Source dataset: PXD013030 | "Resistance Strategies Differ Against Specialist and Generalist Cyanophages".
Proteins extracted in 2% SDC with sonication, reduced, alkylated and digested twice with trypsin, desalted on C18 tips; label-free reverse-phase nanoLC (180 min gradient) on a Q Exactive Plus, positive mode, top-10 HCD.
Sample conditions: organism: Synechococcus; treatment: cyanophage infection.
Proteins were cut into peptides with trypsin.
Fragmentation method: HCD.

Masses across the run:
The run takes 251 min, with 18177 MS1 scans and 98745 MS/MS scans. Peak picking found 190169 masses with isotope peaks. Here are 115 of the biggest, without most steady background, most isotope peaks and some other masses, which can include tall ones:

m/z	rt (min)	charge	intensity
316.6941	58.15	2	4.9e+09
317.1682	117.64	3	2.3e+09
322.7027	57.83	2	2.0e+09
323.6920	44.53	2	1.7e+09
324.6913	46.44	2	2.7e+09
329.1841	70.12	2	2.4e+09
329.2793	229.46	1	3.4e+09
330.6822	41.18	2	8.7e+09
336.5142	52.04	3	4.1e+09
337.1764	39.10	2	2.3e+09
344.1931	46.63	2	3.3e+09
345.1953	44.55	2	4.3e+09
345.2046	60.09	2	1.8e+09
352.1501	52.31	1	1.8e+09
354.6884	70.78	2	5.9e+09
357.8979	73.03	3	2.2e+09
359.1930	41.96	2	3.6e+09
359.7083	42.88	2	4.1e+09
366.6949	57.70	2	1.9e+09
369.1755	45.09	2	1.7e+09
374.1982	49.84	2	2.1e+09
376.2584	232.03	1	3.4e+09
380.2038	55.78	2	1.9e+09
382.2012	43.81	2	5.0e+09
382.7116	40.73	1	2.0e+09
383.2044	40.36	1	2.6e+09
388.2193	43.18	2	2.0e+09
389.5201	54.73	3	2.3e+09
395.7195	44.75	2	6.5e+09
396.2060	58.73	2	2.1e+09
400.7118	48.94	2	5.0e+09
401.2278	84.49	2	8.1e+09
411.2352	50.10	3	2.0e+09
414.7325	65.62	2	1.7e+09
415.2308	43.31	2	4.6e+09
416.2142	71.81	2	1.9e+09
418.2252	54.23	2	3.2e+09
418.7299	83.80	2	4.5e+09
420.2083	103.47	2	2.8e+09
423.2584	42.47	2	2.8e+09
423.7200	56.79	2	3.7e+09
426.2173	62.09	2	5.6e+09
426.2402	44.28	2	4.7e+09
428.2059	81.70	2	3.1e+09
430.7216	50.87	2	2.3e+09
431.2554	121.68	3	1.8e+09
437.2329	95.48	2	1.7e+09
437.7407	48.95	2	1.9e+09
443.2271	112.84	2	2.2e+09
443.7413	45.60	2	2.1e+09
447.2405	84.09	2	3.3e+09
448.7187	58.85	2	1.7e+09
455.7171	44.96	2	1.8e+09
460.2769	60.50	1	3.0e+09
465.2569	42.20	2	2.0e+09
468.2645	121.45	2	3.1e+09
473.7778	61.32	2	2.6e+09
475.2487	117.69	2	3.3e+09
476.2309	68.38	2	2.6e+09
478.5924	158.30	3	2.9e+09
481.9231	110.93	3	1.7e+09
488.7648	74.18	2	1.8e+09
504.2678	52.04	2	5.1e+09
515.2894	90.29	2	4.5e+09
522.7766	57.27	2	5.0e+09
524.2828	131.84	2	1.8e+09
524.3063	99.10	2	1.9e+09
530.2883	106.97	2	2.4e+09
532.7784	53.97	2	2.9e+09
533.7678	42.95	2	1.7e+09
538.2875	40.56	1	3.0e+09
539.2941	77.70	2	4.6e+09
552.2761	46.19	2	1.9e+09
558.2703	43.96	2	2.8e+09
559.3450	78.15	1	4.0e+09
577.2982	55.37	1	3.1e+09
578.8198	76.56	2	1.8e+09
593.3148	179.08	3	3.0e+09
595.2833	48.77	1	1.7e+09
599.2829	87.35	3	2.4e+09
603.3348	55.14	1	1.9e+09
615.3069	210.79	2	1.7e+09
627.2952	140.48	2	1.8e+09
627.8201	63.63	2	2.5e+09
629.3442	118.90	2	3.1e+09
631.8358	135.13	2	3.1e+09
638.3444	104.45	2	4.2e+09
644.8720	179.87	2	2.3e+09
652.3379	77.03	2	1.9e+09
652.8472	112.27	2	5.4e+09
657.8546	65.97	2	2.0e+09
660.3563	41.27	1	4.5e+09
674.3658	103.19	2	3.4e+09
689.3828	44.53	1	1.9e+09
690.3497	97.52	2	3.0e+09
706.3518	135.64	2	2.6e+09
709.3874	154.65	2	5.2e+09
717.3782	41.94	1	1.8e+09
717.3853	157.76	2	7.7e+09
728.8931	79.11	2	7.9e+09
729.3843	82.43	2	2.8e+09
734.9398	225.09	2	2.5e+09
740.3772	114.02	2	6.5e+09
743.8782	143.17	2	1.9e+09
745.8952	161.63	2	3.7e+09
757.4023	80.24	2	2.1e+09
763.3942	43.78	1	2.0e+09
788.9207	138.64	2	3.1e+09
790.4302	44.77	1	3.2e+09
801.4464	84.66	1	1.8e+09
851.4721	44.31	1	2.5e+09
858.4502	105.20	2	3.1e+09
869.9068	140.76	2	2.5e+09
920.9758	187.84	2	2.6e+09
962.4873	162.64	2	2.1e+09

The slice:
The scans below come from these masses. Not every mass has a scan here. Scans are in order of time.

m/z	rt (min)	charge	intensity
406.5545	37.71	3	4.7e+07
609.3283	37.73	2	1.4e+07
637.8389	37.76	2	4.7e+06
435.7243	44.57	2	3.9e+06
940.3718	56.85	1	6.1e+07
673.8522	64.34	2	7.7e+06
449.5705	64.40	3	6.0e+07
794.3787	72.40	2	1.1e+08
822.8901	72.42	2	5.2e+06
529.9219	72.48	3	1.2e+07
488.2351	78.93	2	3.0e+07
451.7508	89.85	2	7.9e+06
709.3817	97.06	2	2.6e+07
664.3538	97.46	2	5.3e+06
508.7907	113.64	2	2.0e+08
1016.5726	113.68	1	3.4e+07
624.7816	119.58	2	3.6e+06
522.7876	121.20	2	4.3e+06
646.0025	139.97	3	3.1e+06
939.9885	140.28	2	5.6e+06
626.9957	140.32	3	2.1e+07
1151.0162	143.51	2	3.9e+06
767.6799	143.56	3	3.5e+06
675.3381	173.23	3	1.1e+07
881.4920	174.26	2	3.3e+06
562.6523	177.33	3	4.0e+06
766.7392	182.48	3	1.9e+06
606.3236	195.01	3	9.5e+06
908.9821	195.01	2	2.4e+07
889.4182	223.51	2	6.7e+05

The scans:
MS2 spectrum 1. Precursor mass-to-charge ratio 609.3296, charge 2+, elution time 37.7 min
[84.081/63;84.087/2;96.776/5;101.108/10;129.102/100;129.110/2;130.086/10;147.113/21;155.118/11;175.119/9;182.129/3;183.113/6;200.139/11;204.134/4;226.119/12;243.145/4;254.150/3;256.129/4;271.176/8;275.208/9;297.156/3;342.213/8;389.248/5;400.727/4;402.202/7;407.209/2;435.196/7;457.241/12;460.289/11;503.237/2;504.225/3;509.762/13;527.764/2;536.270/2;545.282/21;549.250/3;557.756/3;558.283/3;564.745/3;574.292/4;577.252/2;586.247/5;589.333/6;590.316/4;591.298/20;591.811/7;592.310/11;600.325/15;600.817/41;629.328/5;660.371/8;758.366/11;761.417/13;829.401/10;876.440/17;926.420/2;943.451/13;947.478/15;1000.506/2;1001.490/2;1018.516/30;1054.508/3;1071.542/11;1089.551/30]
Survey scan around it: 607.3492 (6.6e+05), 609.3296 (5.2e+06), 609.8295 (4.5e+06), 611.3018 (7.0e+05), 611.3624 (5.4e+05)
Peak assignments:
imm. K-NH3 84.081
a1+ 101.108
y1-H2O+ 129.102
y1-NH3+ 130.086
y1+ 147.113
b2-H2O+ 182.129
b2-NH3+ 183.113
b2+ 200.139
int NK 243.145
b3-NH3+ 254.150
b3+ 271.176
y2+ 275.208
b4+ 342.213
y3+ 389.248
b5+ 457.241
y4+ 460.289
y10++ 509.762
b11-NH3++ 527.764
b11++ 536.270
y11++ 545.282
b6+ 558.283
y5+ 589.333
precursor-H2O++ 600.325
precursor-NH3++ 600.817
b7+ 629.328
y6+ 660.371
b8+ 758.366
y7+ 761.417
b9+ 829.401
y8+ 876.440
b10-NH3+ 926.420
b10+ 943.451
y9+ 947.478
y10-H2O+ 1000.506
y10-NH3+ 1001.490
y10+ 1018.516
b11-NH3+ 1054.508
b11+ 1071.542
y11+ 1089.551
Call: KAAADTAEANKK [secure]

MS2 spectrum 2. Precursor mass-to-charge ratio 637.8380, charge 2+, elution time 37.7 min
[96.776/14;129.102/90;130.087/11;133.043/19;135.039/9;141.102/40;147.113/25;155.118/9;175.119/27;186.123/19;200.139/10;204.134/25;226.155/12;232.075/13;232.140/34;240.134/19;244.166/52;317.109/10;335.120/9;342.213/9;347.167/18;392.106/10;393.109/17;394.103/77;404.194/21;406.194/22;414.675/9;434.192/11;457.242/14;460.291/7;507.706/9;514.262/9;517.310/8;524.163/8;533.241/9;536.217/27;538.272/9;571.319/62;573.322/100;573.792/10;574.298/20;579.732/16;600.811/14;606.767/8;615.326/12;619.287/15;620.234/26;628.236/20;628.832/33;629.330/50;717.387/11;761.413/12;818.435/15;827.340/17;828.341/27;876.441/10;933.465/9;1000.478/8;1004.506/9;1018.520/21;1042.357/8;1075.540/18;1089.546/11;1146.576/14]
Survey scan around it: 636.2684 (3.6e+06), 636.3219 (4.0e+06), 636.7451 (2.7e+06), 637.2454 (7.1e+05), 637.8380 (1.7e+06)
Relative to scan 1, this peptide measures about 57.02 Da heavier. Shared peaks include scan 1's b2+, b4+, b5+, b7+, y1+ and y4+. Shifted by that mass: that scan's b10+ to 1000.478, y6+ to 717.387, y7+ to 818.435, y8+ to 933.465, y9+ to 1004.506.
Peak assignments:
y1-H2O+ 129.102
y1-NH3+ 130.087
y1+ 147.113
b2+ 200.139
b4+ 342.213
b5+ 457.242
y4+ 460.291
y10++ 538.272
y11++ 573.792
precursor-H2O++ 628.832
b7+ 629.330
y6+ 717.387
y7+ 818.435
y8+ 933.465
b10+ 1000.478
y9+ 1004.506
y10+ 1075.540
y11+ 1146.576
Call: KAAADTAE[+57.0215]ANKK [uncertain]; or KAAADTAEANK[+57.0215]K [outside chance]
Localization is not certain.

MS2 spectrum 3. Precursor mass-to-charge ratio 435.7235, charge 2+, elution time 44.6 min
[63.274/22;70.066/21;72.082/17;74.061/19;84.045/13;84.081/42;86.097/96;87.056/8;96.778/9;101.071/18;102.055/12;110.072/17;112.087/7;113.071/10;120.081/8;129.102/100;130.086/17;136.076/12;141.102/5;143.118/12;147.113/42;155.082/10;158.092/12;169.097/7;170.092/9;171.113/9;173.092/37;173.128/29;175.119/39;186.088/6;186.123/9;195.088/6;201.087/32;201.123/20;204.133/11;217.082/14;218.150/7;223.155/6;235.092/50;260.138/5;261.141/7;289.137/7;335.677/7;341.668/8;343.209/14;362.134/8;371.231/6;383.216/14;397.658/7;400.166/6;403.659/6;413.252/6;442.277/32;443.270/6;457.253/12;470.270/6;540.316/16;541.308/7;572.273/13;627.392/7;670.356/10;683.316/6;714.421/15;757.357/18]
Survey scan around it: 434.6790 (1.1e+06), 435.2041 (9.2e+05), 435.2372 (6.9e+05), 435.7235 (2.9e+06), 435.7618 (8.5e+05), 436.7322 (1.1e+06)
Peak assignments:
imm. P 70.066
imm. Q-NH3 84.045
imm. L/I 86.097
imm. N 87.056
imm. Q 101.071
imm. R-NH3 112.087
a2+ 143.118
y1-NH3+ 158.092
b2+ 171.113
y1+ 175.119
y6-H2O++ 341.668
y3+ 343.209
y4+ 457.253
y5+ 572.273
y6-NH3+ 683.316
y7+ 757.357
Call: LGQDNPAR [probable]

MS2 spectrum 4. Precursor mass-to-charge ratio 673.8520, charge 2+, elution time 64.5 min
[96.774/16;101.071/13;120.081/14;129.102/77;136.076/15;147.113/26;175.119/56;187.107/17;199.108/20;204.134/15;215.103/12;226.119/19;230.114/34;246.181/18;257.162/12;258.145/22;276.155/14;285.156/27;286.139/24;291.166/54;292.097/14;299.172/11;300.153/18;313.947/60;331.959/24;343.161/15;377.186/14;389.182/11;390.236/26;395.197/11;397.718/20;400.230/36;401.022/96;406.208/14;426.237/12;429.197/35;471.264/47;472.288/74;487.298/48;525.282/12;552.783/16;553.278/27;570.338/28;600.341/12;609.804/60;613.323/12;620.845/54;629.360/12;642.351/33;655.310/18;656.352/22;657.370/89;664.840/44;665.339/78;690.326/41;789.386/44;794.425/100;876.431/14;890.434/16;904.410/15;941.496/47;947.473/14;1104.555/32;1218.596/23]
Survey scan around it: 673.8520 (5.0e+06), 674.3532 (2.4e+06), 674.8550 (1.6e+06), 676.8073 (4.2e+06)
Peak assignments:
imm. Q 101.071
imm. F 120.081
imm. Y 136.076
y1+ 175.119
int SV 187.107
b2-NH3+ 226.119
int SVA 258.145
b6++ 389.182
y7++ 397.718
y3+ 400.230
b3+ 406.208
y4+ 471.264
a4+ 525.282
y9++ 552.783
b4+ 553.278
y5+ 570.338
y10++ 609.804
y6+ 657.370
precursor-H2O++ 664.840
precursor-NH3++ 665.339
b5+ 690.326
y7+ 794.425
b7+ 876.431
y8+ 941.496
b8+ 947.473
y9+ 1104.555
y10+ 1218.596
Call: KNYFHSVAPQR [secure]

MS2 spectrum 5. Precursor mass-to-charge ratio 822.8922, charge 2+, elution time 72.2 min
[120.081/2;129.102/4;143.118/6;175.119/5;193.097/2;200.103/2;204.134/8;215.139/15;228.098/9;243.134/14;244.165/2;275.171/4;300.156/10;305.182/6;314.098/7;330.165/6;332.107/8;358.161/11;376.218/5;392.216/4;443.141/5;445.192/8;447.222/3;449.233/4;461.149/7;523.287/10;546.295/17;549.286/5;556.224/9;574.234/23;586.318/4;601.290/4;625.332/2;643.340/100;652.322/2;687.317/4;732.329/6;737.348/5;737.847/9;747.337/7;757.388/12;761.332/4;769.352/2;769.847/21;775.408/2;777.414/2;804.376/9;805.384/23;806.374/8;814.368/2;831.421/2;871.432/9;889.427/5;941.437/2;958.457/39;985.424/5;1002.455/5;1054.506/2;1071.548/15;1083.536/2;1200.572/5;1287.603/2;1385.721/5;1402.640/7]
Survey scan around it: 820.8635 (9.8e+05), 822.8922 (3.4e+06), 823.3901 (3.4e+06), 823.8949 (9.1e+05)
Peak assignments: -
Call: no confident match

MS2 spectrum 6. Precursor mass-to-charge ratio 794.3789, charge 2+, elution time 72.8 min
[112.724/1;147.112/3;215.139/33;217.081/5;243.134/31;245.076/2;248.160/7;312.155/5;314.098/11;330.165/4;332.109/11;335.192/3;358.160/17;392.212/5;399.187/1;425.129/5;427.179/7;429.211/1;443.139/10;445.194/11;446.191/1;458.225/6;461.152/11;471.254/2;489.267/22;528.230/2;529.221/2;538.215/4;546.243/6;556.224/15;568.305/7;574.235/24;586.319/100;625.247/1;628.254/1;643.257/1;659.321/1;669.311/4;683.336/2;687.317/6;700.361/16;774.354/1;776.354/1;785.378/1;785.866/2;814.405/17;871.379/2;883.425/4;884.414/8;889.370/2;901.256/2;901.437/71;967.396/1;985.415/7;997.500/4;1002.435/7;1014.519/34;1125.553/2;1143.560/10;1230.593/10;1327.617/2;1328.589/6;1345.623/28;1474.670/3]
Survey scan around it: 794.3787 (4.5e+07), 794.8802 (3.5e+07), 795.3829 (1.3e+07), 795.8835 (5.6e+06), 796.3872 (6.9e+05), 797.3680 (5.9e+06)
Peak assignments:
y1+ 147.112
a2+ 215.139
int SE 217.081
b2+ 243.134
int ED 245.076
y2+ 248.160
int EDS-H2O 314.098
a3+ 330.165
int EDS 332.109
y3+ 335.192
b3+ 358.160
y4+ 392.212
b4-H2O+ 427.179
int ISNN 429.211
b4+ 445.194
int EDSE 461.152
y5-H2O+ 471.254
y5+ 489.267
a5+ 546.243
b5-H2O+ 556.224
y6-H2O+ 568.305
b5+ 574.235
y6+ 586.319
a6+ 659.321
b6-H2O+ 669.311
y7-NH3+ 683.336
b6+ 687.317
y7+ 700.361
b7+ 774.354
precursor-H2O++ 785.378
precursor-NH3++ 785.866
y8+ 814.405
y9-H2O+ 883.425
y9-NH3+ 884.414
y9+ 901.437
b9-NH3+ 985.415
y10-NH3+ 997.500
b9+ 1002.435
y10+ 1014.519
y11-H2O+ 1125.553
y11+ 1143.560
y12+ 1230.593
y13-H2O+ 1327.617
y13-NH3+ 1328.589
y13+ 1345.623
y14+ 1474.670
Call: IEDSEISNNPPGSTK [secure]

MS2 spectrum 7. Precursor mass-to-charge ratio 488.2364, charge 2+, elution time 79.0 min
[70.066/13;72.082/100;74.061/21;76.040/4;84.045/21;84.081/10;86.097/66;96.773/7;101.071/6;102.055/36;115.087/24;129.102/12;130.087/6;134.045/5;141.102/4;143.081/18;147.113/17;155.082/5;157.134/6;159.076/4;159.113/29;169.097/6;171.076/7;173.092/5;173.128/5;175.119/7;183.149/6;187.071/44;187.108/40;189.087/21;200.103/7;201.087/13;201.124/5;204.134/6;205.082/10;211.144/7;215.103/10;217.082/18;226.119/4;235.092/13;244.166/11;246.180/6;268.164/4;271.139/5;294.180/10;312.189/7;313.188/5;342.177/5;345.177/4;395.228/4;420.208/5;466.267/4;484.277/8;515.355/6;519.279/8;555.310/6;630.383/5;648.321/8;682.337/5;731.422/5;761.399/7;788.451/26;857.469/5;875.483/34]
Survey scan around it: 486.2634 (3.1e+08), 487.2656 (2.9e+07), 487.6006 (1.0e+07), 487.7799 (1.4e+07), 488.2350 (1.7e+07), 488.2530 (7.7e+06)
Peak assignments:
imm. P 70.066
imm. T 74.061
y1+ 76.040
imm. E-H2O 84.045
imm. L/I 86.097
imm. E 102.055
y2-H2O+ 187.071
a2+ 189.087
y2+ 205.082
b2+ 217.082
int PLT-H2O 294.180
int PLT 312.189
int TTAA 345.177
int PLTTA 484.277
int PLTTAA 555.310
b7-H2O+ 682.337
Call: SEPLTTAAEG [probable]

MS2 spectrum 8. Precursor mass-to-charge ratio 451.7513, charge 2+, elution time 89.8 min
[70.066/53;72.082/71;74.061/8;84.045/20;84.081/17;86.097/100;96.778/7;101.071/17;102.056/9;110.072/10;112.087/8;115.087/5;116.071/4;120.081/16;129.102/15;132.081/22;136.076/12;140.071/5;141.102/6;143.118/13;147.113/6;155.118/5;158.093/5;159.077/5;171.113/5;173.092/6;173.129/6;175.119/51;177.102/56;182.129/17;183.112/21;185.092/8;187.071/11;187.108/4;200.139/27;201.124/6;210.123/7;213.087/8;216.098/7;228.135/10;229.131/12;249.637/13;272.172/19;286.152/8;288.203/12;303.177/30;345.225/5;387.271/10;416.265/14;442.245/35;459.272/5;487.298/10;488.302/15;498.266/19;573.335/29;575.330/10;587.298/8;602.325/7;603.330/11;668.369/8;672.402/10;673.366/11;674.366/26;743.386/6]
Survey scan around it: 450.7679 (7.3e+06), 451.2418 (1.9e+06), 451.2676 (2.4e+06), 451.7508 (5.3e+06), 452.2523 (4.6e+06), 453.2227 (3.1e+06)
Peak assignments:
imm. V 72.082
imm. T 74.061
imm. E-H2O 84.045
imm. L/I 86.097
a1+ 102.056
imm. R-NH3 112.087
y1-NH3+ 158.093
y1+ 175.119
b2-H2O+ 213.087
y2+ 288.203
y3+ 387.271
y5+ 573.335
y6+ 672.402
Call: ETVGEVLR [secure]

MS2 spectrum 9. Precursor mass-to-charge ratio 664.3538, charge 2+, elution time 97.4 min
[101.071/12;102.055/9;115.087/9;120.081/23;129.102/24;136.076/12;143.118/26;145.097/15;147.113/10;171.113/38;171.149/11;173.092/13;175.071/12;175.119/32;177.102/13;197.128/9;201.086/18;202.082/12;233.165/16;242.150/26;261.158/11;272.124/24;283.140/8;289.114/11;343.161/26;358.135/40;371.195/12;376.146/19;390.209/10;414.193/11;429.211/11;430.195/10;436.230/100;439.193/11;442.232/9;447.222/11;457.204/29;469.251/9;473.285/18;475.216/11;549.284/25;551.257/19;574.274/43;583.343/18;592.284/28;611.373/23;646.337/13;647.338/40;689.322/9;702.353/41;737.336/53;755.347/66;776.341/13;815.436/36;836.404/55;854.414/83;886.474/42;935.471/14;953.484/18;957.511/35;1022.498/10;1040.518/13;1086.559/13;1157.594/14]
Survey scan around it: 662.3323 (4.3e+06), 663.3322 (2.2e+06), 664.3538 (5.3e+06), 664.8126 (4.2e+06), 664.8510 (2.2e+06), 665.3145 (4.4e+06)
Peak assignments:
imm. Q 101.071
imm. E 102.055
a2+ 143.118
b2+ 171.113
y1+ 175.119
b3+ 242.150
int AAE 272.124
int IND 343.161
b4+ 371.195
b5+ 442.232
y4+ 473.285
y6+ 702.353
y7+ 815.436
y8+ 886.474
y9+ 957.511
b11-H2O+ 1022.498
y10+ 1086.559
y11+ 1157.594
Call: VAAEAAINDGQLR [secure]

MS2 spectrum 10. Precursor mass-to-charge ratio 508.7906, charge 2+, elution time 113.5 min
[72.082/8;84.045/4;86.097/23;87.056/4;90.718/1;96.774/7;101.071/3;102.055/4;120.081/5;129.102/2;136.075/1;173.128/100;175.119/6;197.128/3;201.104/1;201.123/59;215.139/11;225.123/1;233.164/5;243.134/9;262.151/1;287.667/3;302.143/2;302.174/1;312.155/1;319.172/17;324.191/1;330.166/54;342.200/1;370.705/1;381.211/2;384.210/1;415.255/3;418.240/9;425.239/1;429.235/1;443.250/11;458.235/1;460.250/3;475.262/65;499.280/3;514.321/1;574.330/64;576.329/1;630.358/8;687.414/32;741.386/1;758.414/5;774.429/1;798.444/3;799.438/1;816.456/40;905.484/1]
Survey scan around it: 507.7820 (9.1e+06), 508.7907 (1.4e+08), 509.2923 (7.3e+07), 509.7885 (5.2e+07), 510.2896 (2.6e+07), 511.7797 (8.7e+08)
Peak assignments:
imm. V 72.082
imm. E-H2O 84.045
imm. L/I 86.097
imm. E 102.055
a2+ 173.128
y1+ 175.119
b2+ 201.123
int LE-CO 215.139
int LE-H2O 225.123
int LE 243.134
y2+ 262.151
y6++ 287.667
y3-NH3+ 302.143
a3+ 302.174
b3-H2O+ 312.155
y3+ 319.172
int EIV-H2O 324.191
b3+ 330.166
int EIV 342.200
a4+ 415.255
y4+ 418.240
b4-H2O+ 425.239
b4+ 443.250
y5-NH3+ 458.235
y5+ 475.262
y6+ 574.330
y7+ 687.414
y8-H2O+ 798.444
y8-NH3+ 799.438
y8+ 816.456
Call: SLEIVGVGSR [secure]

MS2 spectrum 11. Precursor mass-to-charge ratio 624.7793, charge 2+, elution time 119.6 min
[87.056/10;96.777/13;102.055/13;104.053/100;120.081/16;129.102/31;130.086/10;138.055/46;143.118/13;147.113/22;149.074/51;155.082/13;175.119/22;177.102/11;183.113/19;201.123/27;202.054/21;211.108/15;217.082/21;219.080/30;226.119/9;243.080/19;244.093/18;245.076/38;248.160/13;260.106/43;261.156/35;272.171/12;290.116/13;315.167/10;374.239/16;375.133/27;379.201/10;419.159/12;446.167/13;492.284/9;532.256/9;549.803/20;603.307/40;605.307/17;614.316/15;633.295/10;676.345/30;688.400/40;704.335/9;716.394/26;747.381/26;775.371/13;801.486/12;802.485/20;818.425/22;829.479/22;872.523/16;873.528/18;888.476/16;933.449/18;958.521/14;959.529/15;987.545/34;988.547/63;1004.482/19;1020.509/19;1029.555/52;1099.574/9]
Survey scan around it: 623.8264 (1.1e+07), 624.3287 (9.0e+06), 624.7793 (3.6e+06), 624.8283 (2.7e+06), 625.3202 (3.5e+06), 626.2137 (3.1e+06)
Peak assignments:
imm. E 102.055
imm. M 104.053
y1+ 175.119
a2+ 217.082
b2+ 245.076
y5+ 605.307
y6+ 676.345
y7+ 747.381
y8+ 818.425
y9+ 933.449
y10+ 1004.482
Call: N[+0.9840]EADAAAVEAMR [secure]

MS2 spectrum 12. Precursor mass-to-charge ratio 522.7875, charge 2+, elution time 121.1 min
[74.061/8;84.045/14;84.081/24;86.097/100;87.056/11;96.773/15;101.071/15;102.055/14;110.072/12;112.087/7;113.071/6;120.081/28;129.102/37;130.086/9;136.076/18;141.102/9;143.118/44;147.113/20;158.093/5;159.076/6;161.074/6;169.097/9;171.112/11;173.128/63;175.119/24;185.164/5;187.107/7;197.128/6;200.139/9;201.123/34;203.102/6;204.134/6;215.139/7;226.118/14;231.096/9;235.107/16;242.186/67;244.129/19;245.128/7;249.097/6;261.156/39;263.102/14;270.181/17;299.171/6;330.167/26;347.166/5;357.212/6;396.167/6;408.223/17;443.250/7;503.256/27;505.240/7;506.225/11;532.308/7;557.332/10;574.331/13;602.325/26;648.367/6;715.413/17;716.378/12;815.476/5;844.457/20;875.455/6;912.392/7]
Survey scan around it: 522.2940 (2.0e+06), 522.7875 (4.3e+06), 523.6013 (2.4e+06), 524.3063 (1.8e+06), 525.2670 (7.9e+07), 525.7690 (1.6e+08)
Compared with scan 10, this peptide measures about 27.99 Da heavier. Shared peaks include that scan's b2+, b3+, b4+ and y1+. Moved by the same mass: that scan's y3+ to 347.166, y5+ to 503.256, y6+ to 602.325, y7+ to 715.413, y8+ to 844.457.
Peak assignments:
imm. E-H2O 84.045
imm. L/I 86.097
imm. E 102.055
imm. R-NH3 112.087
y1-NH3+ 158.093
a2+ 173.128
y1+ 175.119
b2+ 201.123
int IVG 270.181
b3+ 330.167
y3+ 347.166
b4+ 443.250
y5+ 503.256
y6+ 602.325
y7+ 715.413
y8+ 844.457
Call: SLEIVGVGS[+27.9949]R [probable]

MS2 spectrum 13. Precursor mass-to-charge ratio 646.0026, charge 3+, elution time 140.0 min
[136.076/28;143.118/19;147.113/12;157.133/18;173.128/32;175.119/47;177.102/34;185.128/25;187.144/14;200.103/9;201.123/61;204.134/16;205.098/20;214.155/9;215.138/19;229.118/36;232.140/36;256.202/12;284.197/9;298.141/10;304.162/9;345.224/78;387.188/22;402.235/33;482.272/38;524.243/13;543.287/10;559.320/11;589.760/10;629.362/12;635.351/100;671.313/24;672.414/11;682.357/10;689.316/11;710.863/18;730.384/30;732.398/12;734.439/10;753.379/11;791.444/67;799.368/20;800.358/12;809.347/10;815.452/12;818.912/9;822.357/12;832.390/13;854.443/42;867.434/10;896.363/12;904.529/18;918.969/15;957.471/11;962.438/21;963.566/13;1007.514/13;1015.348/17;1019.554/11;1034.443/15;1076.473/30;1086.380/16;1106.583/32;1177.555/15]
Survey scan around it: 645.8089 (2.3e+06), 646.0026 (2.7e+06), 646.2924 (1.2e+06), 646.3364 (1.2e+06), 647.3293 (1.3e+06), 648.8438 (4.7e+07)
Peak assignments: -
Call: not identified

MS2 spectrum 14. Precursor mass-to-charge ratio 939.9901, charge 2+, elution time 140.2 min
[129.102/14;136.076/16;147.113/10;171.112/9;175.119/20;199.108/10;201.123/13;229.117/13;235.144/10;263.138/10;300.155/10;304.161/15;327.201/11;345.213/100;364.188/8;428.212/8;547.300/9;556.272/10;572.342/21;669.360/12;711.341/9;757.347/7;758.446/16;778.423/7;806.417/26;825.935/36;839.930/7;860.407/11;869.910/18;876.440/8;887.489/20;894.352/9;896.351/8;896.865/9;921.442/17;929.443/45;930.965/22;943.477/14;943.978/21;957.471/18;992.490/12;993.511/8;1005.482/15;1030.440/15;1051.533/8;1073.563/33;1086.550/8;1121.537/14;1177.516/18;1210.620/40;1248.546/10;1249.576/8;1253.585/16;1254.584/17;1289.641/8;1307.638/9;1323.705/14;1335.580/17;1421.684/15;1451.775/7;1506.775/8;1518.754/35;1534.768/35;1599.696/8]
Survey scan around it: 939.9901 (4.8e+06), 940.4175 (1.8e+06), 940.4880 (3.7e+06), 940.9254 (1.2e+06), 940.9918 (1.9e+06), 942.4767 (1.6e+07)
Peak assignments:
y1-H2O+ 129.102
y1+ 147.113
int GL 171.112
int PT 199.108
a2+ 201.123
b2+ 229.117
b3+ 300.155
y3-H2O+ 327.201
y3+ 345.213
b4+ 428.212
b5+ 556.272
y6+ 572.342
b6+ 669.360
b13++ 711.341
y8+ 758.446
a7+ 778.423
b7+ 806.417
y15++ 825.935
y9+ 887.489
b8+ 992.490
y10+ 1073.563
b9+ 1121.537
y11+ 1210.620
b11-H2O+ 1289.641
b11+ 1307.638
y12+ 1323.705
b13+ 1421.684
y13+ 1451.775
a14+ 1506.775
b14+ 1534.768
Call: VEAQQLHWESVGGLPTK [secure]

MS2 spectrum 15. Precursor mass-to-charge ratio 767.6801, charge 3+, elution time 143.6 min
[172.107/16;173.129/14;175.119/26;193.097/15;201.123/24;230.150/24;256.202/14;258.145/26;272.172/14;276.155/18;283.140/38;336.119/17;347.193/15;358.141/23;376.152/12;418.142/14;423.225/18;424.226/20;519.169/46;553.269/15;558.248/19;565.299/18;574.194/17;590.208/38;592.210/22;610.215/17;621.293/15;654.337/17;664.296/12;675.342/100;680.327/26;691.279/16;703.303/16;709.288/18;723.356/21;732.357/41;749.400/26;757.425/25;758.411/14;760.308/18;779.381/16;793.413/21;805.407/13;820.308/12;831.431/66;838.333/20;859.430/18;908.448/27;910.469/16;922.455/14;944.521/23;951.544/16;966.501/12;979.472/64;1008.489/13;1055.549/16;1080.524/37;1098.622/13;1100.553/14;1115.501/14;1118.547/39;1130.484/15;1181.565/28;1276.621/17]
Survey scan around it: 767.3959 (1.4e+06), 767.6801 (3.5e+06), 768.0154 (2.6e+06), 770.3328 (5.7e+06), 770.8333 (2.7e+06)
Peak assignments:
a2+ 201.123
y2-H2O+ 258.145
y2+ 276.155
int PGQ 283.140
y3+ 347.193
b3-H2O+ 358.141
b3+ 376.152
y5+ 565.299
b5-H2O+ 592.210
b5+ 610.215
y6+ 680.327
b6-H2O+ 691.279
b6+ 709.288
y14-H2O++ 723.356
y14++ 732.357
y7+ 793.413
b7-H2O+ 820.308
b7+ 838.333
y8+ 922.455
y9+ 979.472
y10+ 1080.524
y11+ 1181.565
Call: EVM[+15.9949]SM[+15.9949]VEPGQTTGELDAFAEK [secure]

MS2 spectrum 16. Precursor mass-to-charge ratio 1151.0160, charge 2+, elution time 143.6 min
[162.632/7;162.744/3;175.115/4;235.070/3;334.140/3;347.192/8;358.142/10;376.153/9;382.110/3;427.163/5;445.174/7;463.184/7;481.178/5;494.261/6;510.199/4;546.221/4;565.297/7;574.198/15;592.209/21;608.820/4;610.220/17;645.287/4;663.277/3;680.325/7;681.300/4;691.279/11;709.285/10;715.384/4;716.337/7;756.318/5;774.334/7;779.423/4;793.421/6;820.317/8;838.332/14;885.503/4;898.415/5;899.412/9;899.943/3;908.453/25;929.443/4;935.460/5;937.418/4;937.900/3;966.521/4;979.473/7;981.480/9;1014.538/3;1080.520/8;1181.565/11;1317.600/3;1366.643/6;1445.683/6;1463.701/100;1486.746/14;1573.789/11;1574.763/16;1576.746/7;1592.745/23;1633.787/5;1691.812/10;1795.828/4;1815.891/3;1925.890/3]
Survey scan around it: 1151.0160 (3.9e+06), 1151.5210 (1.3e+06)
The same neutral mass as scan 15, in a different charge state and at about the same time. The peaks in common include scan 15's b6+, b7+, y3+, y5+, y6+, y9+, y10+ and y11+.
Peak assignments:
int VM[+15.9949]S 334.140
y3+ 347.192
b3-H2O+ 358.142
b3+ 376.153
int M[+15.9949]SM[+15.9949] 382.110
b4-H2O+ 445.174
b4+ 463.184
int VM[+15.9949]SM[+15.9949] 481.178
y4+ 494.261
b5-CH4SO+ 546.221
y5+ 565.297
b5-H2O+ 592.209
b5+ 610.220
b6-CH4SO+ 645.287
y6+ 680.325
b6-H2O+ 691.279
b6+ 709.285
b7-CH4SO+ 774.334
b7-H2O+ 820.317
b7+ 838.332
y9+ 979.473
y10+ 1080.520
y11+ 1181.565
y13+ 1366.643
y14-H2O+ 1445.683
y14+ 1463.701
y15+ 1592.745
y16+ 1691.812
y18+ 1925.890
Call: EVM[+15.9949]SM[+15.9949]VEPGQTTGELDAFAEK [secure]

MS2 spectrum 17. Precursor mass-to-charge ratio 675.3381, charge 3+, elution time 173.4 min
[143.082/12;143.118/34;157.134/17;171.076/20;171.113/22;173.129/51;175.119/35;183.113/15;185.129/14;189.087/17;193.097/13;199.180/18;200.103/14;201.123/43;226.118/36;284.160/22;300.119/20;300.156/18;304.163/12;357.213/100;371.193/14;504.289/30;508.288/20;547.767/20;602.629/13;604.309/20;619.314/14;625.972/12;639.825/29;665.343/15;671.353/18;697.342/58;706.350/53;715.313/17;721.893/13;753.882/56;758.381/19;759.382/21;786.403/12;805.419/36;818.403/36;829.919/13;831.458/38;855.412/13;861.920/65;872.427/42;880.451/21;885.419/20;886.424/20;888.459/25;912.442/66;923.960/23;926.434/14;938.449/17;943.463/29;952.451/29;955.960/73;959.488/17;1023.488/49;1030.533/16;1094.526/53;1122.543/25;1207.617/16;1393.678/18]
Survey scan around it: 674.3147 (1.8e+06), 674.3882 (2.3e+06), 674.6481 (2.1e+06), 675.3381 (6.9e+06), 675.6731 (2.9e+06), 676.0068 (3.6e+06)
Peak assignments:
int AA 143.082
int AL-CO 157.134
int ST-H2O 171.076
a2+ 173.129
y1+ 175.119
b2-H2O+ 183.113
int AL 185.129
int ST 189.087
b2+ 201.123
b3-H2O+ 284.160
int IDA 300.156
b4-H2O+ 371.193
y4+ 504.289
y10++ 547.767
y11++ 604.309
y5+ 619.314
y12++ 639.825
y13-CH4SO++ 665.343
y13++ 697.342
y6+ 706.350
y14++ 753.882
y15-CH4SO++ 786.403
y7+ 805.419
y15++ 818.403
y16-CH4SO++ 829.919
y16++ 861.920
y17-CH4SO++ 880.451
y8-CH4SO+ 888.459
y17++ 912.442
y18-CH4SO++ 923.960
y8+ 952.451
y18++ 955.960
y9-CH4SO+ 959.488
y9+ 1023.488
y10-CH4SO+ 1030.533
y10+ 1094.526
y11+ 1207.617
y13+ 1393.678
Call: ISTSEIDALAAM[+15.9949]VSDSNKR [secure]

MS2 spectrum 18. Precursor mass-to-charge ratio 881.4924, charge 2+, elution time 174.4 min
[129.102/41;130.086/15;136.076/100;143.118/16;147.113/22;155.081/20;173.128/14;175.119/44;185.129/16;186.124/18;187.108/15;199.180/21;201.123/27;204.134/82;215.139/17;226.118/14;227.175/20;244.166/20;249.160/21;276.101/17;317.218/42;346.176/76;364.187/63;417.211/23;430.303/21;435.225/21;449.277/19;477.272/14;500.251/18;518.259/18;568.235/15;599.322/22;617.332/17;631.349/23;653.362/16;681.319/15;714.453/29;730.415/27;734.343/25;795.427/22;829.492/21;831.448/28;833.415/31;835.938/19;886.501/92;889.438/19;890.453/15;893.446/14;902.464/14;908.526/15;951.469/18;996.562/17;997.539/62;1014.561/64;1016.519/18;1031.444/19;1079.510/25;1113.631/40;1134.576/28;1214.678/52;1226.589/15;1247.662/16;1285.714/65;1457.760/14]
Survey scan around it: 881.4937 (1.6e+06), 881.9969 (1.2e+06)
Peak assignments:
y1-H2O+ 129.102
y1-NH3+ 130.086
imm. Y 136.076
y1+ 147.113
a2+ 173.128
int IA 185.129
y2-H2O+ 186.124
y2-NH3+ 187.108
int LL-CO 199.180
b2+ 201.123
y2+ 204.134
int LL 227.175
y3+ 317.218
b3-H2O+ 346.176
b3+ 364.187
y4+ 430.303
int SYIA 435.225
a4+ 449.277
b4+ 477.272
y12-NH3++ 599.322
b6-H2O+ 631.349
y7+ 714.453
b7-H2O+ 730.415
y9+ 886.501
y10-NH3+ 997.539
y10+ 1014.561
y11+ 1113.631
y12+ 1214.678
y13+ 1285.714
Call: LSYIATVQGN[+0.9840]GNLLIGK [secure]

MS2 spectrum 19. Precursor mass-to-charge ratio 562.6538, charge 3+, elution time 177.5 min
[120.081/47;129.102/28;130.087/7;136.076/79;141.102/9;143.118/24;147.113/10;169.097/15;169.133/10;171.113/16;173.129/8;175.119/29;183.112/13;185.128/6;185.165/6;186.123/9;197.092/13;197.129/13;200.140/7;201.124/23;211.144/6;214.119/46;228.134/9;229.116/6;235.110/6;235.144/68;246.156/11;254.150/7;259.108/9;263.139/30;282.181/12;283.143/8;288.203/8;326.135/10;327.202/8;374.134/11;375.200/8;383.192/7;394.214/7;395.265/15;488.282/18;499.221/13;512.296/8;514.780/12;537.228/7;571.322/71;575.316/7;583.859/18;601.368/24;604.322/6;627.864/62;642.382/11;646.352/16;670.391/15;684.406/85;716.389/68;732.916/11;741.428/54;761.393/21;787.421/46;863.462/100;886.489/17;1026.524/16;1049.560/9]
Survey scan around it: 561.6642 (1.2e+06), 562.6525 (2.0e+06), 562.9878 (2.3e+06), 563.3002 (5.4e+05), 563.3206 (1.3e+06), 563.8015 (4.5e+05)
Peak assignments: -
Call: no reliable match

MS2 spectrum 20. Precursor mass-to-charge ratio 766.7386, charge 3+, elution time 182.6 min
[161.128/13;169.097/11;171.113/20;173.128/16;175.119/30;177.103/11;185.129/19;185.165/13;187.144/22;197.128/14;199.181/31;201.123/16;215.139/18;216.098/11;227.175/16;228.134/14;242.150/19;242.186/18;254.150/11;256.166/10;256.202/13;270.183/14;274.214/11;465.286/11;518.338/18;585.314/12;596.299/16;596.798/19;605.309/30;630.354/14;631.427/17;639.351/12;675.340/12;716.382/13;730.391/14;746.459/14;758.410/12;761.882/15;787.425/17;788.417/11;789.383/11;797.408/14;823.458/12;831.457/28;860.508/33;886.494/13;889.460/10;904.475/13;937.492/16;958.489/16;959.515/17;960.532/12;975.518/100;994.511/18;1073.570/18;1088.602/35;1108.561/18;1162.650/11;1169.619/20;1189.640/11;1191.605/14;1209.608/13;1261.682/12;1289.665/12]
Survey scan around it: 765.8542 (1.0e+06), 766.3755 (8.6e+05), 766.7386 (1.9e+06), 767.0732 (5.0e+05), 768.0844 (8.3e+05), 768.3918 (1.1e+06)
Peak assignments:
y1+ 175.119
a2+ 201.123
y6+ 716.382
y7+ 787.425
y15++ 797.408
y8+ 886.494
y17++ 889.460
b10-NH3+ 1073.570
Call: EVYKALSIDAGTYVAGFSHLR selected as M+1 [probable]

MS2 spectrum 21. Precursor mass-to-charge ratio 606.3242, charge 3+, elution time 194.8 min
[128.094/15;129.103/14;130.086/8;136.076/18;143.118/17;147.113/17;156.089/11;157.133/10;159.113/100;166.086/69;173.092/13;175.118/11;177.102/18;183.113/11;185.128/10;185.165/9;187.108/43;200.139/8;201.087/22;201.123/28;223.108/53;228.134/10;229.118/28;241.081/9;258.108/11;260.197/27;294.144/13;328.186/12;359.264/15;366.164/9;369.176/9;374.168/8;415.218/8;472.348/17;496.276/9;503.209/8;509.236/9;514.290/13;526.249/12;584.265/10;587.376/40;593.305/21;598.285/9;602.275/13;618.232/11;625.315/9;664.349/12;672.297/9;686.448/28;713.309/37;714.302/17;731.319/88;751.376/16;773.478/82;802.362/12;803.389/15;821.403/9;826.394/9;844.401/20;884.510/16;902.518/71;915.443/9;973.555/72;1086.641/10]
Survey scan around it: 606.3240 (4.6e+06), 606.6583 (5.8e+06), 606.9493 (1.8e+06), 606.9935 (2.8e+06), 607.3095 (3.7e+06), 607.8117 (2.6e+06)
Peak assignments:
y1-H2O+ 129.103
y1-NH3+ 130.086
y1+ 147.113
int LA-CO 157.133
int SV-CO 159.113
int AE-CO 173.092
int LA 185.128
int SV 187.108
int AE 201.087
a2+ 201.123
b2+ 229.118
int QE 258.108
y2+ 260.197
int VDL 328.186
y3+ 359.264
b4-H2O+ 369.176
int TGSQ 374.168
int SVDL 415.218
y4+ 472.348
b6-H2O+ 584.265
y5+ 587.376
b6+ 602.275
y6+ 686.448
b7-H2O+ 713.309
b7-NH3+ 714.302
b7+ 731.319
y7+ 773.478
b8-H2O+ 826.394
b8+ 844.401
y8-H2O+ 884.510
y8+ 902.518
b9+ 915.443
y9+ 973.555
y10+ 1086.641
Call: IDTGSQELAESVDLVIK [secure]

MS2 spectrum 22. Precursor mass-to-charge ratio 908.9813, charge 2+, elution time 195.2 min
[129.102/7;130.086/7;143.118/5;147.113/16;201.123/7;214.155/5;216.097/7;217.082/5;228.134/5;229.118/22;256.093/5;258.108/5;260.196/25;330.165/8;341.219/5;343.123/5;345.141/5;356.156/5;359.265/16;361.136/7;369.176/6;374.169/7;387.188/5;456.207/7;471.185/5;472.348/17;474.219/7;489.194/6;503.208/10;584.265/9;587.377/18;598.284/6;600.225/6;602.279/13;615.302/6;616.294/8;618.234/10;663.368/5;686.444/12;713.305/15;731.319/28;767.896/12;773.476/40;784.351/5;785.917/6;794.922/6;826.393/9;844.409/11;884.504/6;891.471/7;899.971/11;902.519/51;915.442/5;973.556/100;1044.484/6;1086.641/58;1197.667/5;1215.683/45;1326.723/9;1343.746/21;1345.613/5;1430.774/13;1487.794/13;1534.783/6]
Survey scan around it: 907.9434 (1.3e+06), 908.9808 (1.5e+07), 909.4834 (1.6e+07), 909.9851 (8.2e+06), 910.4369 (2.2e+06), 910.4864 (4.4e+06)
Same neutral mass as scan 21, at another charge and at about the same time. The peaks in common include scan 21's y3+, y4+, y5+, y6+, y7+, y8+, y9+ and y10+.
Peak assignments:
y1-H2O+ 129.102
y1-NH3+ 130.086
y1+ 147.113
a2+ 201.123
int SQ 216.097
int DT 217.082
b2+ 229.118
int QE 258.108
y2+ 260.196
b3+ 330.165
int SQE 345.141
y3+ 359.265
int DTGS 361.136
b4-H2O+ 369.176
int TGSQ 374.169
b4+ 387.188
b5-H2O+ 456.207
y4+ 472.348
b5+ 474.219
b6-H2O+ 584.265
y5+ 587.377
b6+ 602.279
y12-H2O++ 663.368
y6+ 686.444
b7-H2O+ 713.305
b7+ 731.319
y7+ 773.476
y15-H2O++ 785.917
y15++ 794.922
b8-H2O+ 826.393
b8+ 844.409
y8-H2O+ 884.504
precursor-H2O++ 899.971
y8+ 902.519
b9+ 915.442
y9+ 973.556
b10+ 1044.484
y10+ 1086.641
y11-H2O+ 1197.667
y11+ 1215.683
y12-NH3+ 1326.723
y12+ 1343.746
b13+ 1345.613
y13+ 1430.774
y14+ 1487.794
Call: IDTGSQELAESVDLVIK [secure]

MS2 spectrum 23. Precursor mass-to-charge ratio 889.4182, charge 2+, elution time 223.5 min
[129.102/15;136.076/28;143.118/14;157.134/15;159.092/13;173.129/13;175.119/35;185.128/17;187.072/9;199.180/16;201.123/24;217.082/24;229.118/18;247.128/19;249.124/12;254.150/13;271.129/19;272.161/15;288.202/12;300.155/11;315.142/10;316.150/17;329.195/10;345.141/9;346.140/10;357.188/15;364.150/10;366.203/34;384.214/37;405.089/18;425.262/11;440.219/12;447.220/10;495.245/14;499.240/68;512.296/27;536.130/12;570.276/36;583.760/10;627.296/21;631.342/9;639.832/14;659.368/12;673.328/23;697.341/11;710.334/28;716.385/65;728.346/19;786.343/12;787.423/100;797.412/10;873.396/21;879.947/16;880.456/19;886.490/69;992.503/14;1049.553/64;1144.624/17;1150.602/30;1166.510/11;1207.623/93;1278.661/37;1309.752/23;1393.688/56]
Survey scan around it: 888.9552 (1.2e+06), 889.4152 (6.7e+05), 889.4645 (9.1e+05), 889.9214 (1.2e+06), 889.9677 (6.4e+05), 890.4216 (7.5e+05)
Peak assignments:
imm. W 159.092
y2-H2O+ 229.118
y2+ 247.128
b2+ 315.142
y4+ 495.245
b6+ 786.343
y9+ 992.503
b10-H2O+ 1166.510
Call: WQELDNPAETVFTDI [probable]

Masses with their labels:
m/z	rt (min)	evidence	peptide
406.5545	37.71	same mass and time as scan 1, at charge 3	KAAADTAEANKK
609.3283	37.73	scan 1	KAAADTAEANKK
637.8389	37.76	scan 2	KAAADTAE[+57.0215]ANKK (uncertain)
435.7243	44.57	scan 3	LGQDNPAR
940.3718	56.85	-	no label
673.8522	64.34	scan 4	KNYFHSVAPQR
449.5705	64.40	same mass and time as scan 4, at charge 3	KNYFHSVAPQR
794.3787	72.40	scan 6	IEDSEISNNPPGSTK
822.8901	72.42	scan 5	no label
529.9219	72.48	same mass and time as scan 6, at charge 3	IEDSEISNNPPGSTK
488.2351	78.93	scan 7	SEPLTTAAEG
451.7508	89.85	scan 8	ETVGEVLR
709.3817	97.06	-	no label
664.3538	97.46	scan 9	VAAEAAINDGQLR
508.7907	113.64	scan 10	SLEIVGVGSR
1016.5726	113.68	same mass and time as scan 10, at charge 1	SLEIVGVGSR
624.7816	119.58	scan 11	N[+0.9840]EADAAAVEAMR
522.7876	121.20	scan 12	SLEIVGVGS[+27.9949]R
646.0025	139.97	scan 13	no label
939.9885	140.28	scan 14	VEAQQLHWESVGGLPTK
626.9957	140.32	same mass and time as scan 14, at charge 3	VEAQQLHWESVGGLPTK
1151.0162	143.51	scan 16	EVM[+15.9949]SM[+15.9949]VEPGQTTGELDAFAEK
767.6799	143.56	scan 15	EVM[+15.9949]SM[+15.9949]VEPGQTTGELDAFAEK
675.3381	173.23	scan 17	ISTSEIDALAAM[+15.9949]VSDSNKR
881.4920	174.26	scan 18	LSYIATVQGN[+0.9840]GNLLIGK
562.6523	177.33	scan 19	no label
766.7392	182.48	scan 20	EVYKALSIDAGTYVAGFSHLR selected as M+1
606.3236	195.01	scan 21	IDTGSQELAESVDLVIK
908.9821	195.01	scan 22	IDTGSQELAESVDLVIK
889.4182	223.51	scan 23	WQELDNPAETVFTDI